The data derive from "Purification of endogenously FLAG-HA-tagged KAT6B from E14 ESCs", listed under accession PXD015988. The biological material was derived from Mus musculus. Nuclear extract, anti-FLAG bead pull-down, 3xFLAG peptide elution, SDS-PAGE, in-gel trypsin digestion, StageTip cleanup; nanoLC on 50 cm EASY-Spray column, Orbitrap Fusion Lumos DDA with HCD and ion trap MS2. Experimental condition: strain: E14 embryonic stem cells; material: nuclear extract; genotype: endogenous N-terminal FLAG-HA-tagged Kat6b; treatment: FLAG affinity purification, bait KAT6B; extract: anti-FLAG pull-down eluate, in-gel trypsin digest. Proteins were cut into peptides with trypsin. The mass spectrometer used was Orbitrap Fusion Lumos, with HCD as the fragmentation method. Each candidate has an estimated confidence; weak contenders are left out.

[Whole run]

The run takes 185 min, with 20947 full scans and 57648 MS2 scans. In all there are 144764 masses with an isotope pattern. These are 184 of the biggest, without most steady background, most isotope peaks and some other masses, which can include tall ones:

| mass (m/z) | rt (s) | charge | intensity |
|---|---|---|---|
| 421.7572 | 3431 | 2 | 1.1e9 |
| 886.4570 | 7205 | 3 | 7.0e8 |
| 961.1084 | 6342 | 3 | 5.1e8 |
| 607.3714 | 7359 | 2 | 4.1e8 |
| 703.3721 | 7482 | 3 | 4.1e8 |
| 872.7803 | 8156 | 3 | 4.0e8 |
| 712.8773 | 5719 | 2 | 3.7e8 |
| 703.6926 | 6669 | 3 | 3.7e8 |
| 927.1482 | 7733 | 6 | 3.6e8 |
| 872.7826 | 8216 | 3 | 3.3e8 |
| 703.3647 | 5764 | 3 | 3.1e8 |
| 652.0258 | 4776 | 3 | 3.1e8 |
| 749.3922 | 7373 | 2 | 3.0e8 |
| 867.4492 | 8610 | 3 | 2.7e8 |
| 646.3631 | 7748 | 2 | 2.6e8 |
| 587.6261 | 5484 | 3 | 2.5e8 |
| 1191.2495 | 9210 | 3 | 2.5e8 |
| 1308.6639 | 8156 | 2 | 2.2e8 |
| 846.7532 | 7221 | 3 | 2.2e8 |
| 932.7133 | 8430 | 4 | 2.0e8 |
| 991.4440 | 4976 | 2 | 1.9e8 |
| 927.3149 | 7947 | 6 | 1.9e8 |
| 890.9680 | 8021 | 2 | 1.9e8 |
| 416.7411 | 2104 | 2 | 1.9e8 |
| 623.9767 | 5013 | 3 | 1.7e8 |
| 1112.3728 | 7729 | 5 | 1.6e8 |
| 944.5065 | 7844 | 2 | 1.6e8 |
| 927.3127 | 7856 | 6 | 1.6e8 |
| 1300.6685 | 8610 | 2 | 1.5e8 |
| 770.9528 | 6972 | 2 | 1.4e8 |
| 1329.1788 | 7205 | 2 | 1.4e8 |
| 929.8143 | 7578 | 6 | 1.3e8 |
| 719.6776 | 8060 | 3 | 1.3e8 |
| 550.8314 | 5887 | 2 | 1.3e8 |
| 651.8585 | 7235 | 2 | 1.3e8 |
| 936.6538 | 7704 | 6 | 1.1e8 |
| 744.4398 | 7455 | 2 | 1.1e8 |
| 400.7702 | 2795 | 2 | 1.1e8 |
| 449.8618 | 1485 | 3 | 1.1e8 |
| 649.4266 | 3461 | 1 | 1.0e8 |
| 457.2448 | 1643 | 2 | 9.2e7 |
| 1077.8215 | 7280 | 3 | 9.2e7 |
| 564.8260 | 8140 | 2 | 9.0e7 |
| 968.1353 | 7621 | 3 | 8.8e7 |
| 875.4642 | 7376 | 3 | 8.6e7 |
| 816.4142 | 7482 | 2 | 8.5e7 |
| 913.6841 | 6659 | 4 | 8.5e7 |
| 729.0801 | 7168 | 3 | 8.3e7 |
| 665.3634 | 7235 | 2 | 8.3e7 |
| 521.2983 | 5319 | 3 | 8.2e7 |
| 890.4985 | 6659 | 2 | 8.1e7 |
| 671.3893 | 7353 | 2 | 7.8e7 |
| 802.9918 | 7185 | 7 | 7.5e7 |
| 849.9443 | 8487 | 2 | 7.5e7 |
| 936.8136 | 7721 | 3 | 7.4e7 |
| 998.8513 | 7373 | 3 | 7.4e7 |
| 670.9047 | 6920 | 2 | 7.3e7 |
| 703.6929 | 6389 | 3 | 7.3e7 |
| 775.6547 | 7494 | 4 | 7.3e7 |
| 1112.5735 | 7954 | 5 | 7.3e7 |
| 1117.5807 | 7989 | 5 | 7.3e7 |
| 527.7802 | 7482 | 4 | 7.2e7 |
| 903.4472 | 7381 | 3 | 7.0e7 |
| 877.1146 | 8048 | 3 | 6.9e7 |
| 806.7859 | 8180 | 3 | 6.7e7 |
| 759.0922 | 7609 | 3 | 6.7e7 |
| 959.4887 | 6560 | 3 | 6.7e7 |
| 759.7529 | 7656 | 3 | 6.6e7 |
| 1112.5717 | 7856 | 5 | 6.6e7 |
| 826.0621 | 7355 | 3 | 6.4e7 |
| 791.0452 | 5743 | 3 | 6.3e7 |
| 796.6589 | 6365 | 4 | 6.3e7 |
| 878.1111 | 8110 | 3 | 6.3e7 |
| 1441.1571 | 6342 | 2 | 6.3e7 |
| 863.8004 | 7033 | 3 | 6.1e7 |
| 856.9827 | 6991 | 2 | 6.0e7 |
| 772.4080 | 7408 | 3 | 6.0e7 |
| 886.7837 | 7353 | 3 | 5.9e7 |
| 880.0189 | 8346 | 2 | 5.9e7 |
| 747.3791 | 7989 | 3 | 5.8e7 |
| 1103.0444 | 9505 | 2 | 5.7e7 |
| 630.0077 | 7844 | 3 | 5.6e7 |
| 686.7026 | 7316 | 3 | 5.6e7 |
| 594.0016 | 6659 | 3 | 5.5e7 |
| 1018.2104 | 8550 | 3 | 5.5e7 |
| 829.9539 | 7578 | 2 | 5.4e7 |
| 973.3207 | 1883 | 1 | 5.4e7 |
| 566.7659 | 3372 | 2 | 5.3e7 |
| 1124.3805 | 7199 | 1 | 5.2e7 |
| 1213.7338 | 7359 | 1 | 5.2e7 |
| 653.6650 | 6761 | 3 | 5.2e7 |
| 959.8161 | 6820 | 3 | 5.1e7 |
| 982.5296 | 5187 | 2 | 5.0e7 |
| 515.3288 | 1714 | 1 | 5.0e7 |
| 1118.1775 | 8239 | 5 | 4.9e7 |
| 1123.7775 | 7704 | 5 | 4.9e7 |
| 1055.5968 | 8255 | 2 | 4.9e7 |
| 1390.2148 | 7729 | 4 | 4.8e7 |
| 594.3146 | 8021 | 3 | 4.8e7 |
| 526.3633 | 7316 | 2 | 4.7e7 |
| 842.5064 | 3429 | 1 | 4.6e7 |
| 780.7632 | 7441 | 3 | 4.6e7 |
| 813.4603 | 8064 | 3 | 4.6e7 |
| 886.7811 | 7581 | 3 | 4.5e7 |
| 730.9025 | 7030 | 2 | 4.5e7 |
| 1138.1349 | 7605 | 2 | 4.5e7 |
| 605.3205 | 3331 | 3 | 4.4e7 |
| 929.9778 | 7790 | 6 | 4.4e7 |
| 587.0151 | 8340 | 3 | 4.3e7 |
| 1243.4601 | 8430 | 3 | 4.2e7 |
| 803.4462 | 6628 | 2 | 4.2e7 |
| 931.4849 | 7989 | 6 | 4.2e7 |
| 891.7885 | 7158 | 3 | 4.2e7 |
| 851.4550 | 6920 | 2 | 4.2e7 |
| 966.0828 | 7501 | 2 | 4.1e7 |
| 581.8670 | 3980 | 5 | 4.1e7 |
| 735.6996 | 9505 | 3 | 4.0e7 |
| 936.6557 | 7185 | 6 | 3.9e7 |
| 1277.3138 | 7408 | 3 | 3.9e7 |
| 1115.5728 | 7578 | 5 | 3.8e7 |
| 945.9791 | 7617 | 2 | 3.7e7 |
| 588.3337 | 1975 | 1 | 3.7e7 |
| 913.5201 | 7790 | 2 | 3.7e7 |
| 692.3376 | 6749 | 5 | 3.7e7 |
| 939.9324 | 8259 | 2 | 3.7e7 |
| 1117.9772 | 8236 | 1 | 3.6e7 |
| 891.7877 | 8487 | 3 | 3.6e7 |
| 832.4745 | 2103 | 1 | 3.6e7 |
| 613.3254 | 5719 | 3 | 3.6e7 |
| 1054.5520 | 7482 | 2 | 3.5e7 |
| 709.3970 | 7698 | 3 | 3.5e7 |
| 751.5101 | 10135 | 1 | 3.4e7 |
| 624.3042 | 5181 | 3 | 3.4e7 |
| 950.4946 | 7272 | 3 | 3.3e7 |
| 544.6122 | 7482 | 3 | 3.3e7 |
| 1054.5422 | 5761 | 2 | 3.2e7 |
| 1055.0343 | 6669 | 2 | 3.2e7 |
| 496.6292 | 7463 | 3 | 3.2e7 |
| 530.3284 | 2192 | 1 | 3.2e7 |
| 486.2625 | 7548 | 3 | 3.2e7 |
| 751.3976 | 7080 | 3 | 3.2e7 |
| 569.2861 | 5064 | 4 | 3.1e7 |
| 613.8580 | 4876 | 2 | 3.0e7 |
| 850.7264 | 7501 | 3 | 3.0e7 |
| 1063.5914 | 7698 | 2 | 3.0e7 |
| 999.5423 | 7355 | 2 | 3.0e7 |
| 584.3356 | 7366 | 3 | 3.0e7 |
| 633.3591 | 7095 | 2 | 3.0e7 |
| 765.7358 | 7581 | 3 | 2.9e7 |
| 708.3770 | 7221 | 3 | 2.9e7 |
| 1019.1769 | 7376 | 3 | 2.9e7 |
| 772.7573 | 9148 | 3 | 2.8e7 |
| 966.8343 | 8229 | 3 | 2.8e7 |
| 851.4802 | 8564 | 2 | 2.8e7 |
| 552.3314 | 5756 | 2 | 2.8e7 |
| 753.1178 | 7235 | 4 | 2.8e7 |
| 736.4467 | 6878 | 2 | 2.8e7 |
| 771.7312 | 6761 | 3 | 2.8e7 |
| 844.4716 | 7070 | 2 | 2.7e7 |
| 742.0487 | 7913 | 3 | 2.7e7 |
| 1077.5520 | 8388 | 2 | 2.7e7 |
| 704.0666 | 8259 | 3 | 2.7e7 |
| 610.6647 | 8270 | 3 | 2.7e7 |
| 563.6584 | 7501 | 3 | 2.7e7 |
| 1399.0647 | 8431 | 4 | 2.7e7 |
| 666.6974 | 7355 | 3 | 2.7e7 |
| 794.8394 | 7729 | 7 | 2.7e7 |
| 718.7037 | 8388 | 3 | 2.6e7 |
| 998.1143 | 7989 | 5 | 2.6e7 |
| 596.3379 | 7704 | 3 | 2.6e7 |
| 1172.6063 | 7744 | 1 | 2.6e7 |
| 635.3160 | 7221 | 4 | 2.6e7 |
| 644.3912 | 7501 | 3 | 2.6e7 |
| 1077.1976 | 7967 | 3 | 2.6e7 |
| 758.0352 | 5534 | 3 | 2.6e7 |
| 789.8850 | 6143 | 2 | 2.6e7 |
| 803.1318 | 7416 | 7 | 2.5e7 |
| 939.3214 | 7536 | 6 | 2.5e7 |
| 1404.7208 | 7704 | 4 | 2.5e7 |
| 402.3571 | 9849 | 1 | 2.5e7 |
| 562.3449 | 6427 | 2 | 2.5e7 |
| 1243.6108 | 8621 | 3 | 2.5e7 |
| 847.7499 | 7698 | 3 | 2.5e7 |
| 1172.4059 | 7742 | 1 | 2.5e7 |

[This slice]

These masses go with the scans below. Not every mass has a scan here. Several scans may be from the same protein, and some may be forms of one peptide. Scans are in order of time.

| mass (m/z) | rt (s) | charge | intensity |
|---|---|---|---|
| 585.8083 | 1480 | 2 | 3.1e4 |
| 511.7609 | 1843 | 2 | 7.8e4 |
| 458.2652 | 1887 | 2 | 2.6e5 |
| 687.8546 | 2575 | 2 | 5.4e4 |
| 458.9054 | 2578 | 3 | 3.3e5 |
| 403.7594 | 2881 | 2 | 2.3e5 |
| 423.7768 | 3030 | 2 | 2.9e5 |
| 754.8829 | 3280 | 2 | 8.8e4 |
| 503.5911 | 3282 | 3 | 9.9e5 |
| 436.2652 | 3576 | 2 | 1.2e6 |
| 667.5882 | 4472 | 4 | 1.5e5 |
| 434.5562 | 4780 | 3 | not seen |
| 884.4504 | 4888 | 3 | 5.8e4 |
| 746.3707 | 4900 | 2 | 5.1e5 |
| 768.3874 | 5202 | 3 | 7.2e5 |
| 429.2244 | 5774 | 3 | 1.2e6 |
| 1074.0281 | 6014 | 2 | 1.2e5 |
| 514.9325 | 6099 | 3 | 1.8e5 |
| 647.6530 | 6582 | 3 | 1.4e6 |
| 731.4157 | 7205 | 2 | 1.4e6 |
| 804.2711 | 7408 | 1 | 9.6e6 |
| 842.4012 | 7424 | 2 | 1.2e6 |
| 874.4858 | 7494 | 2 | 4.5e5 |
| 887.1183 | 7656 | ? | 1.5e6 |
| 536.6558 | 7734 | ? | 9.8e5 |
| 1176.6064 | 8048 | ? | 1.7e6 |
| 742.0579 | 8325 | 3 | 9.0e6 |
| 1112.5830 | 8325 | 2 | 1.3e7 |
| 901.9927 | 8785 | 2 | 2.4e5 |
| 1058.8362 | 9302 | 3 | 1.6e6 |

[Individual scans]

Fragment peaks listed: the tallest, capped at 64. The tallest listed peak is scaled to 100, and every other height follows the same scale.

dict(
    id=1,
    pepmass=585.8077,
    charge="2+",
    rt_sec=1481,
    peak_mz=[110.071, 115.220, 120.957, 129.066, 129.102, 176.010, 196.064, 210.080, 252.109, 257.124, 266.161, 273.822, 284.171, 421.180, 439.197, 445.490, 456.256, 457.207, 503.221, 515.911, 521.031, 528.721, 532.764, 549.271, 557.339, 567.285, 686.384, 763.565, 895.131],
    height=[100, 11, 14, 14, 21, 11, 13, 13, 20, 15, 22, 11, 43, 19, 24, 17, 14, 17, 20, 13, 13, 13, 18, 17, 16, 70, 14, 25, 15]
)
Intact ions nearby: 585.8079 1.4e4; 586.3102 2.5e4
Identified fragments: 557.34 y5, 686.38 y6 +E, 129.07 b2 +AG, 257.12 b3 +Q, 129.10 y1-H2O
Matches:
  AGQEVEPGQKK - 90%
Protein: Protein RRP5 homolog (Pdcd11, Q6NS46)

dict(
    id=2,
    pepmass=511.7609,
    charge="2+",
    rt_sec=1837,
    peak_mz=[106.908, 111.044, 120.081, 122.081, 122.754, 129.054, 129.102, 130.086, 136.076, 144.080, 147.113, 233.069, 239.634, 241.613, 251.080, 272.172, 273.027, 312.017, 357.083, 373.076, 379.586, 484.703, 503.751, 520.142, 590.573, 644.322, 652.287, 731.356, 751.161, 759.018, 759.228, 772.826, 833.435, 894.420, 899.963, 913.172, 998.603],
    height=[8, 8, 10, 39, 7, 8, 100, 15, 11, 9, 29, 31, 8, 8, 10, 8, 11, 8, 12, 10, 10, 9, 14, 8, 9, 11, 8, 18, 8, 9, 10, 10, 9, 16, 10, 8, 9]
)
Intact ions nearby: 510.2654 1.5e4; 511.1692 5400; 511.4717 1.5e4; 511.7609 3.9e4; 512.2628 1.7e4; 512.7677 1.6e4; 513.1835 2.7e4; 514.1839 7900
Identified fragments: 147.11 y1 +K, 644.32 y6, 731.36 y7 +S, 894.42 y8 +Y, 129.10 y1-H2O, 130.09 y1-NH3, 136.08 imm Y
Matches:
  KYSPGDEVK - 99%
Protein: Protein RRP5 homolog (Pdcd11, Q6NS46)

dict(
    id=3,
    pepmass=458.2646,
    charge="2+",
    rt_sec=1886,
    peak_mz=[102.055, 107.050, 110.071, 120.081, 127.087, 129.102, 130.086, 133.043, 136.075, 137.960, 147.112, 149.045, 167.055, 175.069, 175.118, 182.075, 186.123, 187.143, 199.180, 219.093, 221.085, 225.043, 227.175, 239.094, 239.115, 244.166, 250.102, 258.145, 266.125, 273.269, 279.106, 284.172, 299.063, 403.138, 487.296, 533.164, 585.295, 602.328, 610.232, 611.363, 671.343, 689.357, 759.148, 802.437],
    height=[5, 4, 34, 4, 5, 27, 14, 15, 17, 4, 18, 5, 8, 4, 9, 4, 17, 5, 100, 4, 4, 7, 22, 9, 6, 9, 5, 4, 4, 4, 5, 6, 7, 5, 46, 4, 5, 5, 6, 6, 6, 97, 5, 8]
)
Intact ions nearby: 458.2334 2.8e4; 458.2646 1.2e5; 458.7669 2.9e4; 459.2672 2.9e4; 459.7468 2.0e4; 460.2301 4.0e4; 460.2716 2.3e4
Identified fragments: 147.11 y1 +K, 244.17 y2 +P, 487.30 y4 +SR, 602.33 y5 +D, 689.36 y6 +S, 802.44 y7 +L, 227.18 b2 +LL, 129.10 y1-H2O, 130.09 y1-NH3, 585.30 y5-NH3, 671.34 y6-H2O, 199.18 a2
Matches:
  LLSDSRPK - 99%
Protein: Protein RRP5 homolog (Pdcd11, Q6NS46)

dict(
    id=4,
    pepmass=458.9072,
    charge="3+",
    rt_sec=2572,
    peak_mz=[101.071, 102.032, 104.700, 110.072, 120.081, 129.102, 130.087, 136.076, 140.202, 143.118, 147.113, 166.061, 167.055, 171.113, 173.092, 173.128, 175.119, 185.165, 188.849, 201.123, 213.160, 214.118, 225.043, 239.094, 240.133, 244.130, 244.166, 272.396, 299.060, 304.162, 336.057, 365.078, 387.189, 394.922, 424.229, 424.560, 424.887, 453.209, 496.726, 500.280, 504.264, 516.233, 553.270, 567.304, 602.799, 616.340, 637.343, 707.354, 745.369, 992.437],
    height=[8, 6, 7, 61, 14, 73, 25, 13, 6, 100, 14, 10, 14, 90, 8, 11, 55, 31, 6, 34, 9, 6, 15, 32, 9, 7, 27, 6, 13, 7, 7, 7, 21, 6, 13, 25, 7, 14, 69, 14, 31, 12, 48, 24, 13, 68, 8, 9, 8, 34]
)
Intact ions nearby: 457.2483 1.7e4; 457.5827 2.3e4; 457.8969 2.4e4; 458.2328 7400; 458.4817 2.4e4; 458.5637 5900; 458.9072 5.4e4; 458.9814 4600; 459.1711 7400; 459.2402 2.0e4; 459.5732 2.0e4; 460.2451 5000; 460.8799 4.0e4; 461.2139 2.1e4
Identified fragments: 175.12 y1 +R, 304.16 y2 +E, 616.34 y5 +PSK, 453.21 y7 2+ +C[+57.0215]E, 992.44 y8 +S, 496.73 y8 2+, 553.27 y9 2+ +L, 602.80 y10 2+ +V, 171.11 b2 +VA, 143.12 a2, 173.13 internal LS-CO, 185.17 internal VL-CO, 201.12 internal LS, 213.16 internal VL
Matches:
  VAVLSC[+57.0215]EPSKER - 99%
Protein: Protein RRP5 homolog (Pdcd11, Q6NS46)

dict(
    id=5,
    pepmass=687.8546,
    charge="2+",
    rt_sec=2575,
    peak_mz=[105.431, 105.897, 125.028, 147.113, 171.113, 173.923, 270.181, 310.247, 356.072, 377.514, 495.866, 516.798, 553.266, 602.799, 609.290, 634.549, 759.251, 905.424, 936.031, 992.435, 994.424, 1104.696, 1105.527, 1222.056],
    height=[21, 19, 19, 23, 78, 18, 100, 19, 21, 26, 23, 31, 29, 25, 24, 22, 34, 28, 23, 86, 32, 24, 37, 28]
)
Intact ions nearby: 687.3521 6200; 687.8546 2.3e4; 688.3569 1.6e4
The same neutral mass as scan 4, in a different charge state and at about the same time. Recurring here: scan 4's b2, y8, y9 2+ and y10 2+.
Identified fragments: 905.42 y7, 992.44 y8 +S, 1105.53 y9 +L, 553.27 y9 2+, 602.80 y10 2+ +V, 171.11 b2 +VA, 270.18 b3 +V
Matches:
  VAVLSC[+57.0215]EPSKER - 90%
Protein: Protein RRP5 homolog (Pdcd11, Q6NS46)

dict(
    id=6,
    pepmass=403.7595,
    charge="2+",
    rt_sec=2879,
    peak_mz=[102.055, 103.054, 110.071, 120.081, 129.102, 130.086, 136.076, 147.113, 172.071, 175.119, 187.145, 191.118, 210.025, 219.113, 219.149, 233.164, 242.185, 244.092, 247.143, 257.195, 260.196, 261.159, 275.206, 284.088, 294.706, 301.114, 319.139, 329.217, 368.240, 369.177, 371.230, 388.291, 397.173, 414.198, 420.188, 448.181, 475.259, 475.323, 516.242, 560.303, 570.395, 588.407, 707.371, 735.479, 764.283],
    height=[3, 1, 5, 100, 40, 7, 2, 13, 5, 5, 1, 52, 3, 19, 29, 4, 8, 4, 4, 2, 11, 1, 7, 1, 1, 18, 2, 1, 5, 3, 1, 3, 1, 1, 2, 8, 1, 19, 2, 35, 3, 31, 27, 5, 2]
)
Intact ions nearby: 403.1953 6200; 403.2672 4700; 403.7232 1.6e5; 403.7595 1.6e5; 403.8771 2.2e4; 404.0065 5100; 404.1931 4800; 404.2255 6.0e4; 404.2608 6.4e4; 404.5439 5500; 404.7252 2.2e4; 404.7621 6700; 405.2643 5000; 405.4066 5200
Identified fragments: 147.11 y1 +K, 275.21 y2 +K, 388.29 y3 +L, 475.32 y4 +S, 588.41 y5 +L, 294.71 y5 2+, 735.48 y6 +F, 368.24 y6 2+, 219.11 b2 +AF, 129.10 y1-H2O, 130.09 y1-NH3, 257.20 y2-H2O, 570.40 y5-H2O, 191.12 a2, 233.16 internal FL-CO, 242.19 internal LK, 261.16 internal FL, 329.22 internal SLK, 120.08 imm F
Matches:
  AFLSLKK - 99%
Protein: Protein RRP5 homolog (Pdcd11, Q6NS46) (or a close relative)

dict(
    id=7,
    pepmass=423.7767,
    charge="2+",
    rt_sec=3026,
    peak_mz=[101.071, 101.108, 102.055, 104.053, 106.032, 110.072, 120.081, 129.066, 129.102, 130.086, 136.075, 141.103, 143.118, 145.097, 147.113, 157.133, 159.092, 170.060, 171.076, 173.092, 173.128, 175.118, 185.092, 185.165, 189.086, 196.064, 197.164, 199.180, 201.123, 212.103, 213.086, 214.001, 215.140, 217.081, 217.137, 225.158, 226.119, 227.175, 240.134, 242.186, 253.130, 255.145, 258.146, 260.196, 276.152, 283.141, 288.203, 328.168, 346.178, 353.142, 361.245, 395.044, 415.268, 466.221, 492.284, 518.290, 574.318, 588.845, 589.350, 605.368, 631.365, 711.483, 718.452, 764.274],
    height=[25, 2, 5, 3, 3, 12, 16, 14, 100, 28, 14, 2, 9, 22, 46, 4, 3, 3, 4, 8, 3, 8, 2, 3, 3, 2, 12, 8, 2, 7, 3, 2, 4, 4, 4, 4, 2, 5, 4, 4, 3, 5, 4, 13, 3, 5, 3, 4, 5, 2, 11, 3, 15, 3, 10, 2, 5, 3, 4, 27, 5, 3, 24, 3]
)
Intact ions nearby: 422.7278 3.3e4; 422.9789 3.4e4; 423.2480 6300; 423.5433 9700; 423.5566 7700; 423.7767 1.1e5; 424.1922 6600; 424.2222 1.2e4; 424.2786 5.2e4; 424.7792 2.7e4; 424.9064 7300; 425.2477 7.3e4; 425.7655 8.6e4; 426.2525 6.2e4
Identified fragments: 147.11 y1 +K, 260.20 y2 +L, 361.25 y3 +T, 492.28 y4 +M, 605.37 y5 +I, 718.45 y6 +L, 242.19 b2 +KL, 129.10 y1-H2O, 130.09 y1-NH3, 225.16 b2-NH3, 101.11 a1, 415.27 precursor-NH3 2+, 328.17 internal IMT-H2O, 346.18 internal IMT, 104.05 imm M
Matches:
  KLIMTLK - 99%
Protein: Protein RRP5 homolog (Pdcd11, Q6NS46)

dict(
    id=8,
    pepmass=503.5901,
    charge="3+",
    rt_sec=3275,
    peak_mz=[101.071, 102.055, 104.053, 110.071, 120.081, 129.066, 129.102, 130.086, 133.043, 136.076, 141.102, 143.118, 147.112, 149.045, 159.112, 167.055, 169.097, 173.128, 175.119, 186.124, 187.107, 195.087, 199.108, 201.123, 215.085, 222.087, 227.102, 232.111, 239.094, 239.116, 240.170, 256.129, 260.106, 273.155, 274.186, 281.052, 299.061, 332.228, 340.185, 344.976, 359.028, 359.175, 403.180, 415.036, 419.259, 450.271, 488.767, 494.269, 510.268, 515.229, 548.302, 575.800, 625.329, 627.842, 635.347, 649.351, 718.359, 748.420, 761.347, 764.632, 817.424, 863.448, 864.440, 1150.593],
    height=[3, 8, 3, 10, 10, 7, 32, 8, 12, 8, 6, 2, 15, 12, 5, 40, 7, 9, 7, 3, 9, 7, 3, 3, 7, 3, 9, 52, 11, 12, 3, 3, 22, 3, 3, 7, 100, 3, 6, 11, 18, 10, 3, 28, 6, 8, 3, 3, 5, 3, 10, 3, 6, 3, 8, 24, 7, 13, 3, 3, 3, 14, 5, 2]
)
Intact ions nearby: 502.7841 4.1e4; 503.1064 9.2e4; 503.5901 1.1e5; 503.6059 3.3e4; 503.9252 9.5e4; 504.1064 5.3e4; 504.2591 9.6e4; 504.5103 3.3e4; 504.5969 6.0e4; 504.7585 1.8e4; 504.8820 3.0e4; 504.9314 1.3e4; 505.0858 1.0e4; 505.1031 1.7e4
Identified fragments: 147.11 y1 +K, 332.23 y3 +GK, 419.26 y4 +S, 548.30 y5 +E, 649.35 y6 +T, 748.42 y7 +V, 863.45 y8 +D, 488.77 y9 2+ +L, 1150.59 y11 +SS, 575.80 y11 2+, 625.33 y12 2+ +V, 260.11 b2 +C[+57.0215]V, 359.18 b3 +V, 761.35 b7, 129.10 y1-H2O, 130.09 y1-NH3, 515.23 b5-H2O, 133.04 a1, 232.11 a2, 273.16 internal SGK, 403.18 internal SSLD, 102.06 imm E
Matches:
  C[+57.0215]VVSSLDVTESGKK - 99%
Protein: Protein RRP5 homolog (Pdcd11, Q6NS46)

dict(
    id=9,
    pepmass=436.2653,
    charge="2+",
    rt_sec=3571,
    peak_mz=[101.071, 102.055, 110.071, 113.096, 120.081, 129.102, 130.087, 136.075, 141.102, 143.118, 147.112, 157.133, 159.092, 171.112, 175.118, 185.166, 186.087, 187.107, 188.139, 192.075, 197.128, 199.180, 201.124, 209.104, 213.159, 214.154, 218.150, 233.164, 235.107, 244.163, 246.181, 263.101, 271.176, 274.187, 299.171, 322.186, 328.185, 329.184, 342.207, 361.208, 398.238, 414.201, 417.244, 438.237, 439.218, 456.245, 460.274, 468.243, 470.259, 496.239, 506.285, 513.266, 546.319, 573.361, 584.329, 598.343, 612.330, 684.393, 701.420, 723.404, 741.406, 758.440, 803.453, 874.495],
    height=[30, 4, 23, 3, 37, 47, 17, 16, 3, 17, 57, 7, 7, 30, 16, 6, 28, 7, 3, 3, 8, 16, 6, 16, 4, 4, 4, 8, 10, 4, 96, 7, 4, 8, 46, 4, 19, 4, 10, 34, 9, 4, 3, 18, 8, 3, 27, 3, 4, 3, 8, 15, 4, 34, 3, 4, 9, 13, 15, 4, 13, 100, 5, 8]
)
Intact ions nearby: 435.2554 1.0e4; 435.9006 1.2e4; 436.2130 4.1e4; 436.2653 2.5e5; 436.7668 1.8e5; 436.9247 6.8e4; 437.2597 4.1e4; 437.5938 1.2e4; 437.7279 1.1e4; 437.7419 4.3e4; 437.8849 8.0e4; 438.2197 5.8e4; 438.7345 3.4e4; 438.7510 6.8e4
Identified fragments: 147.11 y1 +K, 246.18 y2 +V, 361.21 y3 +D, 460.27 y4 +V, 573.36 y5 +L, 701.42 y6 +Q, 758.44 y7 +G, 171.11 b2 +IG, 299.17 b3 +Q, 129.10 y1-H2O, 130.09 y1-NH3, 684.39 y6-NH3, 342.21 y6-H2O 2+, 741.41 y7-NH3, 143.12 a2, 271.18 a3, 185.17 internal LV-CO, 186.09 internal GQ, 213.16 internal LV, 328.19 internal LVD, 398.24 internal GQLV, 456.25 internal QLVD, 101.07 imm Q
Matches:
  IGQLVDVK - 99%
Protein: Protein RRP5 homolog (Pdcd11, Q6NS46)

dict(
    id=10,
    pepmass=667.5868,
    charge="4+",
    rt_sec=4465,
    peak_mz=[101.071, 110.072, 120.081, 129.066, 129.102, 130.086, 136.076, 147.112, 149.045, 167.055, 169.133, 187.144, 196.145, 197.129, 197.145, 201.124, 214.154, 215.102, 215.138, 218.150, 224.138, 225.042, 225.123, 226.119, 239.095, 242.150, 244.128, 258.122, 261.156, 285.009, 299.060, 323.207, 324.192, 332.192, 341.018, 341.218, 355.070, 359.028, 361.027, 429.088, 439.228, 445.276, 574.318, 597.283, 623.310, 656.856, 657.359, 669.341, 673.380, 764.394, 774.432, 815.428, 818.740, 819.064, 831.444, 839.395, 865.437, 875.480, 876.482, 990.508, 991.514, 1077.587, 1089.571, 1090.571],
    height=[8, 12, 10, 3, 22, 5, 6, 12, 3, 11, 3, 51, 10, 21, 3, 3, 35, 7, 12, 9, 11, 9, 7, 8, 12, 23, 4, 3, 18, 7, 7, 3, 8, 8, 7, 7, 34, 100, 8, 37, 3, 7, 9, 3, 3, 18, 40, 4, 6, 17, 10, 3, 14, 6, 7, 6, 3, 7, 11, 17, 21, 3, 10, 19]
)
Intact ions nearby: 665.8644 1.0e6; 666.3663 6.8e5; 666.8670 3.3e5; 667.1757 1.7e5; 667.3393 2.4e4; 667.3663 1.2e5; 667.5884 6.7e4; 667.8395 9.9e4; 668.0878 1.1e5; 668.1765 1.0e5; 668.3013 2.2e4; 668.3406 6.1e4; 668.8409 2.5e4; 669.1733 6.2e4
Identified fragments: 147.11 y1 +K, 218.15 y2 +A, 831.44 y8, 1077.59 y10 +FV, 764.39 y14 2+, 865.44 y16 2+ +TT, 215.14 b2 +TI, 839.40 b7, 129.10 y1-H2O, 130.09 y1-NH3, 201.12 y2-NH3, 197.13 b2-H2O, 187.14 a2, 101.07 imm Q, 110.07 imm H, 120.08 imm F
Matches:
  TIM[+15.9949]SDKFVTTPSEHFVEGQTVVAK - 90%
Protein: Protein RRP5 homolog (Pdcd11, Q6NS46)

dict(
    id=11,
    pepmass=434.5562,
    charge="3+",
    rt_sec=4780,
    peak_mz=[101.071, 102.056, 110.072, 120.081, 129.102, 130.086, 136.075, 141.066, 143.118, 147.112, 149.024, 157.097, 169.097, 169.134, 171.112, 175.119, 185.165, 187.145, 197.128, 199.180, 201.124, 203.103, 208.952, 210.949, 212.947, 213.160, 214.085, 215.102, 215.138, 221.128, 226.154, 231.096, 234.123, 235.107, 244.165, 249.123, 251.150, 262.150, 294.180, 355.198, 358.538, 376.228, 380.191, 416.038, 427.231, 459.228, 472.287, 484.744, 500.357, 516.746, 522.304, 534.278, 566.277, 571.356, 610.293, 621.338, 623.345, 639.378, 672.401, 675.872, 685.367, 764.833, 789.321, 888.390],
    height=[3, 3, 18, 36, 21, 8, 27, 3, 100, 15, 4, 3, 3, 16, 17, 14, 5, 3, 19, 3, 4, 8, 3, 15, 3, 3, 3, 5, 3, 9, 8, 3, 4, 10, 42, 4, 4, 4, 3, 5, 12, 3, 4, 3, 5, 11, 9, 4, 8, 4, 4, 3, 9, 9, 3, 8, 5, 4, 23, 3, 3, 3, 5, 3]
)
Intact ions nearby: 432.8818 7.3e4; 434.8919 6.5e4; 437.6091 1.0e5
Identified fragments: 147.11 y1 +K, 244.17 y2 +P, 623.35 y5 +HLE, 459.23 y7 2+ +FM[+15.9949], 516.75 y8 2+ +D, 566.28 y9 2+ +V, 171.11 b2 +GL, 129.10 y1-H2O, 130.09 y1-NH3, 226.15 y2-H2O, 355.20 y3-H2O, 427.23 y7-CH4SO 2+, 484.74 y8-CH4SO 2+, 534.28 y9-CH4SO 2+, 143.12 a2, 185.17 internal LV-CO, 213.16 internal LV, 215.10 internal VD, 251.15 internal HL, 380.19 internal HLE, 102.06 imm E, 110.07 imm H, 120.08 imm F
Matches:
  GLVDFM[+15.9949]HLEPK - 99%
Protein: Protein RRP5 homolog (Pdcd11, Q6NS46)

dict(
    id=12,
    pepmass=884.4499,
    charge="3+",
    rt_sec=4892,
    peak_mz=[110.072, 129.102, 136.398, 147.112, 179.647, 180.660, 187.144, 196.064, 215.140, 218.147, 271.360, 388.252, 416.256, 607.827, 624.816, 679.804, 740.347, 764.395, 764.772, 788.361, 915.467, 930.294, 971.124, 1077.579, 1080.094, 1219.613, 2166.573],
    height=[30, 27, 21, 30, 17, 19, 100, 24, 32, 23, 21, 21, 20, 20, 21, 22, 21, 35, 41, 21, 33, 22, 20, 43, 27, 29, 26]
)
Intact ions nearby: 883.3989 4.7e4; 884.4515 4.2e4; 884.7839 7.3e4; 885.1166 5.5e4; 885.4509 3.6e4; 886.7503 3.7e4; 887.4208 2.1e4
Against scan 10, the neutral mass is about 15.99 Da lighter. The peaks in common include scan 10's b2, y1, y2, y10 and y14 2+.
Identified fragments: 147.11 y1 +K, 218.15 y2 +A, 1077.58 y10, 607.83 y11 2+ +H, 764.40 y14 2+ +PSE, 215.14 b2 +TI, 129.10 y1-H2O, 187.14 a2, 110.07 imm H
Matches:
  TIMSDKFVTTPSEHFVEGQTVVAK - 90%
Protein: Protein RRP5 homolog (Pdcd11, Q6NS46)

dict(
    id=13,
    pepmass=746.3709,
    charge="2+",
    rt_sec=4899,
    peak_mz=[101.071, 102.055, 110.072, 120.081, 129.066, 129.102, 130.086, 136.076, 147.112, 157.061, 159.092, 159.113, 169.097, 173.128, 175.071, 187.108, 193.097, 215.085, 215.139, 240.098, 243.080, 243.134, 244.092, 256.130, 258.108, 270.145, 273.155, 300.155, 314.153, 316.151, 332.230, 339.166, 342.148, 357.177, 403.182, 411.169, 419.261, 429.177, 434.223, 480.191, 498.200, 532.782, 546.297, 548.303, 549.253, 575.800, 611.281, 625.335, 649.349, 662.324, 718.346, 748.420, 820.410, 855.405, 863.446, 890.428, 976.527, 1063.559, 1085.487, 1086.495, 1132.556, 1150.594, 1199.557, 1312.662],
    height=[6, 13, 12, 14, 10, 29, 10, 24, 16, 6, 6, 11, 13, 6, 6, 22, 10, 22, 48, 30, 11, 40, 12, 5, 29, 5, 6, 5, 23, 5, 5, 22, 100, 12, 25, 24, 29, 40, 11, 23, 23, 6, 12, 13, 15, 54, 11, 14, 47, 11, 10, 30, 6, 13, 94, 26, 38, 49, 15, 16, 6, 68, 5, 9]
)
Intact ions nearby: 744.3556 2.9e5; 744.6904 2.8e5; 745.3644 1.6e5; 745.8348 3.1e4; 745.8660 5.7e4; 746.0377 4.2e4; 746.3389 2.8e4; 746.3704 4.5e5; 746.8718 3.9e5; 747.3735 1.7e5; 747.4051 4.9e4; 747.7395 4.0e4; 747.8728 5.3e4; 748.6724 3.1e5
Against scan 8, the neutral mass is about 17.02 Da lighter. Recurring here: scan 8's y4, y5, y6, y7, y8, y11, y11 2+ and y12 2+. Moved by the same mass: that scan's b2 to 243.08, b3 to 342.15.
Identified fragments: 147.11 y1 +K, 332.23 y3 +GK, 419.26 y4 +S, 548.30 y5 +E, 649.35 y6 +T, 748.42 y7 +V, 863.45 y8 +D, 976.53 y9 +L, 1063.56 y10 +S, 1150.59 y11 +S, 575.80 y11 2+, 625.34 y12 2+ +V, 243.08 b2 +C[+39.9949]V, 342.15 b3 +V, 429.18 b4 +S, 129.10 y1-H2O, 130.09 y1-NH3, 411.17 b4-H2O, 498.20 b5-H2O, 611.28 b6-H2O, 215.09 a2, 314.15 a3, 157.06 internal SS-H2O, 159.11 internal VS-CO, 169.10 internal VS-H2O, 175.07 internal SS, 187.11 internal VS, 273.16 internal SGK, 316.15 internal SLD, 403.18 internal SSLD, 102.06 imm E
Matches:
  C[+39.9949]VVSSLDVTESGKK - 75%
  another sequence or form - 25%
Protein: Protein RRP5 homolog (Pdcd11, Q6NS46), if the peptide is right

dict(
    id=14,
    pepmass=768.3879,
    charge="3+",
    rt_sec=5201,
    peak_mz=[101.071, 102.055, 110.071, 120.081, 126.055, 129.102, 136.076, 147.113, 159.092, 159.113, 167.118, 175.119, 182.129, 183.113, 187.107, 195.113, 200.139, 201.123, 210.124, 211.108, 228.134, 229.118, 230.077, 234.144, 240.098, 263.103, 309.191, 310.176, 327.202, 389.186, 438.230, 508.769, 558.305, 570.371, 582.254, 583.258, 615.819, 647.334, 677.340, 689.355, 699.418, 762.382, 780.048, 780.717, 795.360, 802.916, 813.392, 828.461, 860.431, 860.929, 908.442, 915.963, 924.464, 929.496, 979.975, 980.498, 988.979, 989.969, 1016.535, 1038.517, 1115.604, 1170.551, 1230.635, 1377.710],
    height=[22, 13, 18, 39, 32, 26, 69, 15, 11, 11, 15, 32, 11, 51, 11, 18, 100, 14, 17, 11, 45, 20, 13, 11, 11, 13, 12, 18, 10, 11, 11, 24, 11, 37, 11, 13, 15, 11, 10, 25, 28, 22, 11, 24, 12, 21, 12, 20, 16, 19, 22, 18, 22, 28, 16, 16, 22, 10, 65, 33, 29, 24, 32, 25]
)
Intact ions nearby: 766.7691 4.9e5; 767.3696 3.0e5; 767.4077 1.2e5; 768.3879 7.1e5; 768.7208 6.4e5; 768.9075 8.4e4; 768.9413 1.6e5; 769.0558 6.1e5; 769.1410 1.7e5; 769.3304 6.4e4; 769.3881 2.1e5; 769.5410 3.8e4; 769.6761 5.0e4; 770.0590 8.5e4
Identified fragments: 175.12 y1 +R, 570.37 y5, 699.42 y6 +E, 828.46 y7 +E, 929.50 y8 +T, 1016.54 y9 +S, 508.77 y9 2+, 1115.60 y10 +V, 558.31 y10 2+, 1230.64 y11 +D, 615.82 y11 2+, 1377.71 y12 +F, 689.36 y12 2+, 802.92 y14 2+ +NL, 860.43 y15 2+ +D, 924.46 y16 2+ +Q, 988.98 y17 2+ +E, 1038.52 y18 2+ +V, 228.13 b2 +QV, 327.20 b3 +V, 979.98 y17-H2O 2+, 210.12 b2-H2O, 211.11 b2-NH3, 309.19 b3-H2O, 310.18 b3-NH3, 438.23 b4-H2O, 795.36 b7-H2O, 908.44 b8-H2O, 1170.55 b10-H2O, 101.07 a1, 200.14 a2, 762.38 precursor-H2O 3+, 159.11 internal VS-CO, 187.11 internal VS, 201.12 internal VE-CO, 229.12 internal VE, 230.08 internal DN, 263.10 internal FD, 102.06 imm E, 120.08 imm F, 860.93 y15 2+ 13C
Matches:
  QVVEQDNLFDVSTEEGPIKR - 99%
Protein: Protein RRP5 homolog (Pdcd11, Q6NS46)

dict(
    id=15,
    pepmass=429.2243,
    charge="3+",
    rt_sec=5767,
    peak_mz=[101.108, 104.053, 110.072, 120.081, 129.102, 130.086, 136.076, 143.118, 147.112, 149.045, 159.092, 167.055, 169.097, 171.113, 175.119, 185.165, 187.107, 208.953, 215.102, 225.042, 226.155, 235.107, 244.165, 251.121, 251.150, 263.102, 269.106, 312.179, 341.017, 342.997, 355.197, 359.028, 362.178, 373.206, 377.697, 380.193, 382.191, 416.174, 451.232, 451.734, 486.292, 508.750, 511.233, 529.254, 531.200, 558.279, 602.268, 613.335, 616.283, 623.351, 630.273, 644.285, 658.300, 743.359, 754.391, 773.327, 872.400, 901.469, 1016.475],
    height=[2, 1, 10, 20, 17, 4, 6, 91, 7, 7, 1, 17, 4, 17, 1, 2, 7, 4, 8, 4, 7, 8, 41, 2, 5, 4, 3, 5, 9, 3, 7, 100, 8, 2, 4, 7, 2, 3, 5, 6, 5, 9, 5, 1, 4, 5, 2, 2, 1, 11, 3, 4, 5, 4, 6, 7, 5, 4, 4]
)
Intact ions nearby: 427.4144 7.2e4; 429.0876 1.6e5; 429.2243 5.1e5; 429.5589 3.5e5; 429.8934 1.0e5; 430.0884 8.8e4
Relative to scan 11, this peptide measures about 16.00 Da lighter. The peaks in common include scan 11's b2, y1, y2 and y5. Moved by the same mass, divided by the ion's charge: scan 11's y7 2+ to 451.23, y8 2+ to 508.75, y9 2+ to 558.28.
Identified fragments: 147.11 y1 +K, 244.17 y2 +P, 373.21 y3 +E, 187.11 y3 2+, 486.29 y4 +L, 623.35 y5 +H, 312.18 y5 2+, 754.39 y6 +M, 377.70 y6 2+, 901.47 y7 +F, 451.23 y7 2+, 1016.48 y8 +D, 508.75 y8 2+, 558.28 y9 2+ +V, 171.11 b2 +GL, 129.10 y1-H2O, 130.09 y1-NH3, 226.16 y2-H2O, 355.20 y3-H2O, 143.12 a2, 215.10 internal VD, 235.11 internal DF-CO, 251.15 internal HL, 263.10 internal DF, 269.11 internal MH, 380.19 internal HLE, 382.19 internal MHL, 416.17 internal FMH, 511.23 internal MHLE, 531.20 internal DFMH, 101.11 imm K, 104.05 imm M, 110.07 imm H, 120.08 imm F
Matches:
  GLVDFMHLEPK - 99%
Protein: Protein RRP5 homolog (Pdcd11, Q6NS46)

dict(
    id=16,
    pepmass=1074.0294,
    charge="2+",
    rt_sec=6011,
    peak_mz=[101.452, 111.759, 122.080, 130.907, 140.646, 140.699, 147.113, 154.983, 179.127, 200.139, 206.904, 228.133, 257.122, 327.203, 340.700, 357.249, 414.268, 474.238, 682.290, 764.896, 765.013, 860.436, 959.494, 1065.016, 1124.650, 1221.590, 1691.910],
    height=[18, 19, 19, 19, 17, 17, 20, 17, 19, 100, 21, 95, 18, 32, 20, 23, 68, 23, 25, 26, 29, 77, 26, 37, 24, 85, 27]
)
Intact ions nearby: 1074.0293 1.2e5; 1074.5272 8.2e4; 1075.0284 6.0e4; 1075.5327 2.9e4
Against scan 14, the neutral mass is about 156.10 Da lighter. Recurring here: that scan's b2 and b3. Moved by the same mass: that scan's y5 to 414.27 (y4 here), y9 to 860.44 (y8 here), y10 to 959.49 (y9 here), y12 to 1221.59 (y11 here).
Identified fragments: 147.11 y1 +K, 357.25 y3 +PI, 414.27 y4 +G, 860.44 y8, 959.49 y9 +V, 1221.59 y11 +FD, 228.13 b2 +QV, 327.20 b3 +V, 200.14 a2, 1065.02 precursor-H2O 2+
Matches:
  QVVEQDNLFDVSTEEGPIK - 90%
Protein: Protein RRP5 homolog (Pdcd11, Q6NS46)

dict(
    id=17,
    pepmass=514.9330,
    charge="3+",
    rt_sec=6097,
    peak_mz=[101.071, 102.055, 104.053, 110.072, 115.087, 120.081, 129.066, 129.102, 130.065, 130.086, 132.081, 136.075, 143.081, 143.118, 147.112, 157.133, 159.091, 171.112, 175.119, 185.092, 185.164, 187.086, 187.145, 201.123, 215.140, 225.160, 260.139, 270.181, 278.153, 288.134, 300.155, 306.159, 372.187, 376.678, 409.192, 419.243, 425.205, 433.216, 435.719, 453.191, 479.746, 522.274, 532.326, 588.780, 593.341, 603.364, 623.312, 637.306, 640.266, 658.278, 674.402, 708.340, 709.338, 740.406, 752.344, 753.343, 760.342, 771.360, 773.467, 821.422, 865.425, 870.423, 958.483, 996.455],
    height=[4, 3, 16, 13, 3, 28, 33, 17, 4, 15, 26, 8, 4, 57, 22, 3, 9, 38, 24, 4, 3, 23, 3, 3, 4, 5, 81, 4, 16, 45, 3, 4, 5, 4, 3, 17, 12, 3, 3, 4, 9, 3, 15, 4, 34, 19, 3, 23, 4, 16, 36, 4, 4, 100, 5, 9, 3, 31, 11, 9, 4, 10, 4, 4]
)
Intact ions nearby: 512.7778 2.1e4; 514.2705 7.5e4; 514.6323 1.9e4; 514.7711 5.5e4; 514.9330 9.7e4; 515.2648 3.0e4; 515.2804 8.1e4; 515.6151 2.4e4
Identified fragments: 147.11 y1 +K, 278.15 y2 +M, 409.19 y3 +M, 522.27 y4 +I, 637.31 y5 +D, 708.34 y6 +A, 821.42 y7 +L, 958.48 y8 +H, 479.75 y8 2+, 588.78 y10 2+ +SM, 425.21 y11 3+ +P, 171.11 b2 +GL, 270.18 b3 +V, 129.10 y1-H2O, 130.09 y1-NH3, 143.12 a2, 300.16 internal LAD, 453.19 internal PSMH, 104.05 imm M, 110.07 imm H
Matches:
  GLVPSMHLADIMMK - 99%
Protein: Protein RRP5 homolog (Pdcd11, Q6NS46)
Looks chimeric with: EGDREAIVAALLMR (3+, m/z 515.28): 175.12 y1, 306.16 y2, 419.24 y3, 532.33 y4, 603.36 y5, 658.28 b6, 674.40 y6, 771.36 b7, 773.47 y7

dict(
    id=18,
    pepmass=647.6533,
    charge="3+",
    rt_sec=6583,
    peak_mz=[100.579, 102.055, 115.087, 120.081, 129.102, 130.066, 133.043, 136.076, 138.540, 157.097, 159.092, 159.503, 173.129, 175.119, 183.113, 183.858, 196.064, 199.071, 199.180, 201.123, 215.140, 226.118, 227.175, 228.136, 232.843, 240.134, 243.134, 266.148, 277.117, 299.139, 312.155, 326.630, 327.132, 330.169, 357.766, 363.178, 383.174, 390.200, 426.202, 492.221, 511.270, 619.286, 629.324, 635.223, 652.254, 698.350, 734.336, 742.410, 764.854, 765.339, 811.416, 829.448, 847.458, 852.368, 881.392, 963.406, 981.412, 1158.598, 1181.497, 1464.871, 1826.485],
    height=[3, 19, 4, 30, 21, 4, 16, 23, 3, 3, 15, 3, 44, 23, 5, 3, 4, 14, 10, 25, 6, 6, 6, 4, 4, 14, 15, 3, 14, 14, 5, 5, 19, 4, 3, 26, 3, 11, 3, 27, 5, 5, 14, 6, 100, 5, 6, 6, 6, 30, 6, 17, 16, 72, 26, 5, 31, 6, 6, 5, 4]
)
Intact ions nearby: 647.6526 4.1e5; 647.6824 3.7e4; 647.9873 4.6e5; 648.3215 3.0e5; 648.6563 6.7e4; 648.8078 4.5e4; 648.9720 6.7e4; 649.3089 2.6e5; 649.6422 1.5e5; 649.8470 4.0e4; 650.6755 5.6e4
Identified fragments: 175.12 y1 +R, 363.18 y3 +GM, 492.22 y4 +E, 652.25 y5 +C[+57.0215], 326.63 y5 2+, 765.34 y6 +L, 383.17 y6 2+, 852.37 y7 +S, 981.41 y8 +E, 847.46 b7, 635.22 y5-NH3, 963.41 y8-H2O, 240.13 b2-H2O, 629.32 b5-H2O, 742.41 b6-H2O, 829.45 b7-H2O, 1158.60 b10-H2O, 102.06 a1, 173.13 internal LS-CO, 183.11 internal LS-H2O, 199.18 internal IL-CO, 201.12 internal LS, 215.14 internal EI-CO, 227.18 internal IL, 243.13 internal EI, 277.12 internal FE, 390.20 internal FEI, 120.08 imm F, 133.04 imm C(cam)
Matches:
  EKFEILSLESLC[+57.0215]EGMR - 99%
Protein: Protein RRP5 homolog (Pdcd11, Q6NS46)

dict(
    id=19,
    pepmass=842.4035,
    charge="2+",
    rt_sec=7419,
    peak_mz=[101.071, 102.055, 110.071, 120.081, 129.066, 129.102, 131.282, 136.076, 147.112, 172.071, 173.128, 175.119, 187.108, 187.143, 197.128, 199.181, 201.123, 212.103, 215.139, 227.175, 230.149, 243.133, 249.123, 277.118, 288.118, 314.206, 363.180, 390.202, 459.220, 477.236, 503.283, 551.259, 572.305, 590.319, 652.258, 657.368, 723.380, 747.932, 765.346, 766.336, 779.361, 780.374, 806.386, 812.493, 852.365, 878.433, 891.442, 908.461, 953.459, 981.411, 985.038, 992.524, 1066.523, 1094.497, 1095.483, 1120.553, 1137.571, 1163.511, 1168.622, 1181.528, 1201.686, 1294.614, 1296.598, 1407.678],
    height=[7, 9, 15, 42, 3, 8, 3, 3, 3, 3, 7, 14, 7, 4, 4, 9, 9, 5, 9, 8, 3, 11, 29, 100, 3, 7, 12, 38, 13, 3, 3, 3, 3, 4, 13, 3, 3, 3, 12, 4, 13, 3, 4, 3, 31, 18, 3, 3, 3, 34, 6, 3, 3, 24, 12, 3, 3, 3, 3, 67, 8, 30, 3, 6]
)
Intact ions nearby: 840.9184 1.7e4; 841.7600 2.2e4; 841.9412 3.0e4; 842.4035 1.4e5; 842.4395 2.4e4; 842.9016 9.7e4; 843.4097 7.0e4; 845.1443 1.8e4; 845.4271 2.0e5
Compared with scan 18, this peptide measures about 257.15 Da lighter. Shared peaks include that scan's y1, y3, y5, y6, y7 and y8. Shifted by that mass: scan 18's b7 to 590.32 (b5 here).
Identified fragments: 175.12 y1 +R, 363.18 y3 +GM, 652.26 y5 +C[+57.0215]E, 765.35 y6 +L, 852.37 y7 +S, 981.41 y8 +E, 1094.50 y9 +L, 1181.53 y10 +S, 1294.61 y11 +L, 277.12 b2 +FE, 390.20 b3 +I, 503.28 b4 +L, 590.32 b5 +S, 1163.51 y10-H2O, 572.31 b5-H2O, 249.12 a2, 173.13 internal LS-CO, 199.18 internal IL-CO, 201.12 internal LS, 215.14 internal EI-CO, 227.18 internal IL, 243.13 internal EI, 314.21 internal ILS, 102.06 imm E, 120.08 imm F
Matches:
  FEILSLESLC[+57.0215]EGMR - 99%
Protein: Protein RRP5 homolog (Pdcd11, Q6NS46)

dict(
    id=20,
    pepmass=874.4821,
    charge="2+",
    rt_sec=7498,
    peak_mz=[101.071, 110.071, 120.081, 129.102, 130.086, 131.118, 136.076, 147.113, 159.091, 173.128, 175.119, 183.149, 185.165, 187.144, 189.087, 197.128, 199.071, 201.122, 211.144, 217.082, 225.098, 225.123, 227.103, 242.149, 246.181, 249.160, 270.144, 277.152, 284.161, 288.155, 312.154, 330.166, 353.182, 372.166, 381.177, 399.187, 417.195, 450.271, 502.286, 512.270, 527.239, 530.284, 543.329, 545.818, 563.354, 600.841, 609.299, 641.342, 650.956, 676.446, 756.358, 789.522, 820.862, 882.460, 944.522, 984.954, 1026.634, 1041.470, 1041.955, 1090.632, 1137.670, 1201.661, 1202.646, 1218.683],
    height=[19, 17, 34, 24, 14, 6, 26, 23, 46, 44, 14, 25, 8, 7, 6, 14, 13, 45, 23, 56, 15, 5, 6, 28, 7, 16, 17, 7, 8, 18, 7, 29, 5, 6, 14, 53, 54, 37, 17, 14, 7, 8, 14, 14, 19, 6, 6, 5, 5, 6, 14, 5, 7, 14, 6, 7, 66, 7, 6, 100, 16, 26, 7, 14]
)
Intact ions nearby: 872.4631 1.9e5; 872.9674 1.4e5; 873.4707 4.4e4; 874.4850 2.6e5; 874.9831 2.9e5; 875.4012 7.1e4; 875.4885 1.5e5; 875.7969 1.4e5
Identified fragments: 147.11 y1 +K, 246.18 y2 +V, 450.27 y4 +GF, 563.35 y5 +I, 789.52 y7 +LL, 1090.63 y10 +PGM[+15.9949], 545.82 y10 2+, 1218.68 y11 +Q, 201.12 b2 +SL, 288.16 b3 +S, 417.20 b4 +E, 530.28 b5 +I, 129.10 y1-H2O, 130.09 y1-NH3, 1026.63 y10-CH4SO, 1201.66 y11-NH3, 270.14 b3-H2O, 399.19 b4-H2O, 512.27 b5-H2O, 173.13 a2, 502.29 a5, 189.09 internal SE-CO, 199.07 internal SE-H2O, 217.08 internal SE, 242.15 internal IQ, 312.15 internal LSE-H2O, 330.17 internal LSE, 101.07 imm Q, 120.08 imm F
Matches:
  SLSEIQPGM[+15.9949]LLIGFVK - 99%
Protein: Protein RRP5 homolog (Pdcd11, Q6NS46)

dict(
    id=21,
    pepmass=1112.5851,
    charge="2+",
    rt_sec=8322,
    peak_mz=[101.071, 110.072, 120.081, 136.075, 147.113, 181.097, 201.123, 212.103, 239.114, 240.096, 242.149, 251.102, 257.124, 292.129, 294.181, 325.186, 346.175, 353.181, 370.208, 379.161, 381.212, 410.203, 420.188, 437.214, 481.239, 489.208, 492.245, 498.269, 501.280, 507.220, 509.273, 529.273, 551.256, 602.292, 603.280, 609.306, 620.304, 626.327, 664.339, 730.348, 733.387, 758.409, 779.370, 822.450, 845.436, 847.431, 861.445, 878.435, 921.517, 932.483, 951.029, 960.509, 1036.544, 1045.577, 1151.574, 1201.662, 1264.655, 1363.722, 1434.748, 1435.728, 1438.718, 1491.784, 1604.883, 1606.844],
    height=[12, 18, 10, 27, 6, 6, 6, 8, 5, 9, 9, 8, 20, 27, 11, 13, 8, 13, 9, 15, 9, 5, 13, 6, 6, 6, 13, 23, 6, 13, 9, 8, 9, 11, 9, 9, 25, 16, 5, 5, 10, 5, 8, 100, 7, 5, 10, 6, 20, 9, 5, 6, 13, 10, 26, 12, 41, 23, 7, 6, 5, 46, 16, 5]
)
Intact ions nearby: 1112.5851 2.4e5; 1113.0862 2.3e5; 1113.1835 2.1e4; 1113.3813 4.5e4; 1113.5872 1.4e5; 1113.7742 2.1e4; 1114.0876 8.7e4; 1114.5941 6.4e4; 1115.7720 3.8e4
Identified fragments: 147.11 y1 +K, 294.18 y2 +F, 498.27 y4 +GF, 626.33 y5 +Q, 822.45 y7 +PV, 921.52 y8 +V, 1036.54 y9 +D, 1151.57 y10 +D, 1264.66 y11 +L, 1363.72 y12 +V, 1434.75 y13 +A, 1491.78 y14 +G, 201.12 b2 +IS, 492.25 b4 +YQ, 620.30 b5 +Q, 733.39 b6 +L, 861.45 b8 +GA, 960.51 b9 +V, 481.24 y4-NH3, 609.31 y5-NH3, 346.18 b3-H2O, 602.29 b5-H2O, 603.28 b5-NH3, 242.15 internal QL, 251.10 internal SY, 257.12 internal QQ, 292.13 internal YQ, 325.19 internal PVQ, 370.21 internal QQL, 379.16 internal SYQ, 420.19 internal YQQ, 507.22 internal SYQQ, 529.27 internal PVQGF, 101.07 imm Q, 120.08 imm F, 136.08 imm Y
Matches:
  ISYQQLGAVLDDVPVQGFFK - 99%
Protein: Protein RRP5 homolog (Pdcd11, Q6NS46)

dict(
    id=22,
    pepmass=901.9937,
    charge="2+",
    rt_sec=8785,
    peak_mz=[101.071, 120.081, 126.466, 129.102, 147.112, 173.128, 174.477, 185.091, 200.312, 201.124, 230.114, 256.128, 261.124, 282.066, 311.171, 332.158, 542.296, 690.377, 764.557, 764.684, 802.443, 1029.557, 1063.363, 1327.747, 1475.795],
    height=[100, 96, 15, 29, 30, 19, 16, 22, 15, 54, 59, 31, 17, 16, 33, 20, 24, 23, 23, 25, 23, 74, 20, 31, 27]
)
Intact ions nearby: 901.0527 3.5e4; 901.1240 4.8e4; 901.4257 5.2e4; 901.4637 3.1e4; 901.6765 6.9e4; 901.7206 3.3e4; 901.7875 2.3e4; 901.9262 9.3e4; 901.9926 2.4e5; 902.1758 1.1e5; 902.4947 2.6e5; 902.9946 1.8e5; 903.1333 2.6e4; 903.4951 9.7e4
Identified fragments: 147.11 y1 +K, 542.30 y4 +TFF, 802.44 y6 +FL, 1029.56 y8 +LN, 1327.75 y11 +GLQ, 201.12 b2 +VT, 129.10 y1-H2O, 311.17 b3-H2O, 173.13 a2, 230.11 internal TQ, 101.07 imm Q, 120.08 imm F
Matches:
  VTQFGLQLNFLTFFK - 90%
Protein: Protein RRP5 homolog (Pdcd11, Q6NS46)

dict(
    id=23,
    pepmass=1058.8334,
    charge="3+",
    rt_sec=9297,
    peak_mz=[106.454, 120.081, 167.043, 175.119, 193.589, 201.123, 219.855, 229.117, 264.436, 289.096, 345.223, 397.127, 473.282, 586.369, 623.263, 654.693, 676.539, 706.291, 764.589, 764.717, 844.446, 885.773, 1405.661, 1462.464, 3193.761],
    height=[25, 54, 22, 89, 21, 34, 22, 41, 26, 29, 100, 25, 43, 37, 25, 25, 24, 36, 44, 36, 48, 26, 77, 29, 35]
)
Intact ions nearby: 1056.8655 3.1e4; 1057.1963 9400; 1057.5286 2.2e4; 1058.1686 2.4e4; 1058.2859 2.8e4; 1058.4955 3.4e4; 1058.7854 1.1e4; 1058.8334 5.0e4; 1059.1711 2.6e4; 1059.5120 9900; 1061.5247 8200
Identified fragments: 175.12 y1 +R, 345.22 y3 +GI, 473.28 y4 +Q, 586.37 y5 +L, 844.45 y7 +EE, 1405.66 y11, 201.12 b2 +LS, 289.10 internal C[+57.0215]Q, 120.08 imm F
Matches:
  LSDC[+57.0215]SLGDSASTSFLLLC[+57.0215]QC[+57.0215]LEELQGIR with an M+2 precursor - 90%
Protein: Protein RRP5 homolog (Pdcd11, Q6NS46)

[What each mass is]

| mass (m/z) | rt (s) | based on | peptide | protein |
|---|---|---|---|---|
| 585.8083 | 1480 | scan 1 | AGQEVEPGQKK | Pdcd11 |
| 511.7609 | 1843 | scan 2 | KYSPGDEVK | Pdcd11 |
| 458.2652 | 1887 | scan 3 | LLSDSRPK | Pdcd11 |
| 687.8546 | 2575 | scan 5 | VAVLSC[+57.0215]EPSKER | Pdcd11 |
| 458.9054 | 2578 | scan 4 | VAVLSC[+57.0215]EPSKER | Pdcd11 |
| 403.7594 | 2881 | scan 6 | AFLSLKK | Pdcd11 (or a close relative) |
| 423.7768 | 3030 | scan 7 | KLIMTLK | Pdcd11 |
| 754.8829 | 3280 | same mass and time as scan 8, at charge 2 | C[+57.0215]VVSSLDVTESGKK | Pdcd11 |
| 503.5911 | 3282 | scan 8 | C[+57.0215]VVSSLDVTESGKK | Pdcd11 |
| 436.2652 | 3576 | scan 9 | IGQLVDVK | Pdcd11 |
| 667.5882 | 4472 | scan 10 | TIM[+15.9949]SDKFVTTPSEHFVEGQTVVAK | Pdcd11 |
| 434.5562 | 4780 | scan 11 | GLVDFM[+15.9949]HLEPK | Pdcd11 |
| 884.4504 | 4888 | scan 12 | TIMSDKFVTTPSEHFVEGQTVVAK | Pdcd11 |
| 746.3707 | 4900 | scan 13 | C[+39.9949]VVSSLDVTESGKK (uncertain) | Pdcd11, if the peptide is right |
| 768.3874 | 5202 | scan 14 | QVVEQDNLFDVSTEEGPIKR | Pdcd11 |
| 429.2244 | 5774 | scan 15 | GLVDFMHLEPK | Pdcd11 |
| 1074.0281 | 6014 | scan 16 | QVVEQDNLFDVSTEEGPIK | Pdcd11 |
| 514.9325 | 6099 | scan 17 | GLVPSMHLADIMMK | Pdcd11 |
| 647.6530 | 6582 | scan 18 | EKFEILSLESLC[+57.0215]EGMR | Pdcd11 |
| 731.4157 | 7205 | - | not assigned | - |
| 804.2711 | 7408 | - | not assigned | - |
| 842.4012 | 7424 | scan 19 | FEILSLESLC[+57.0215]EGMR | Pdcd11 |
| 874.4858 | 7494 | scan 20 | SLSEIQPGM[+15.9949]LLIGFVK | Pdcd11 |
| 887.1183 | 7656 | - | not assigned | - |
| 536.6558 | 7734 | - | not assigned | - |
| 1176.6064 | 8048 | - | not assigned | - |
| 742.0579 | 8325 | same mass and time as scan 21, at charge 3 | ISYQQLGAVLDDVPVQGFFK | Pdcd11 |
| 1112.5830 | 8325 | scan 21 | ISYQQLGAVLDDVPVQGFFK | Pdcd11 |
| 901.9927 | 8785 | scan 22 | VTQFGLQLNFLTFFK | Pdcd11 |
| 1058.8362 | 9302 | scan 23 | LSDC[+57.0215]SLGDSASTSFLLLC[+57.0215]QC[+57.0215]LEELQGIR with an M+2 precursor | Pdcd11 |

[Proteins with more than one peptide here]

- Scans 1, 2, 3, 4, 5, 6, 7, 8, 9, 10, 11, 12, 14, 15, 16, 17, 18, 19, 20, 21, 22 and 23: 19 peptides of Protein RRP5 homolog (Pdcd11, Q6NS46). These scans cover residues 25-44, 70-85, 151-164, 213-219, 291-316, 359-378, 478-491, 496-504, 516-522, 594-605, 612-619, 635-642, 722-737, 759-782, 799-826 and 882-892 of its 1862 residues. 1 of the peptides could also come from a close relative. Scan 13 may belong here too.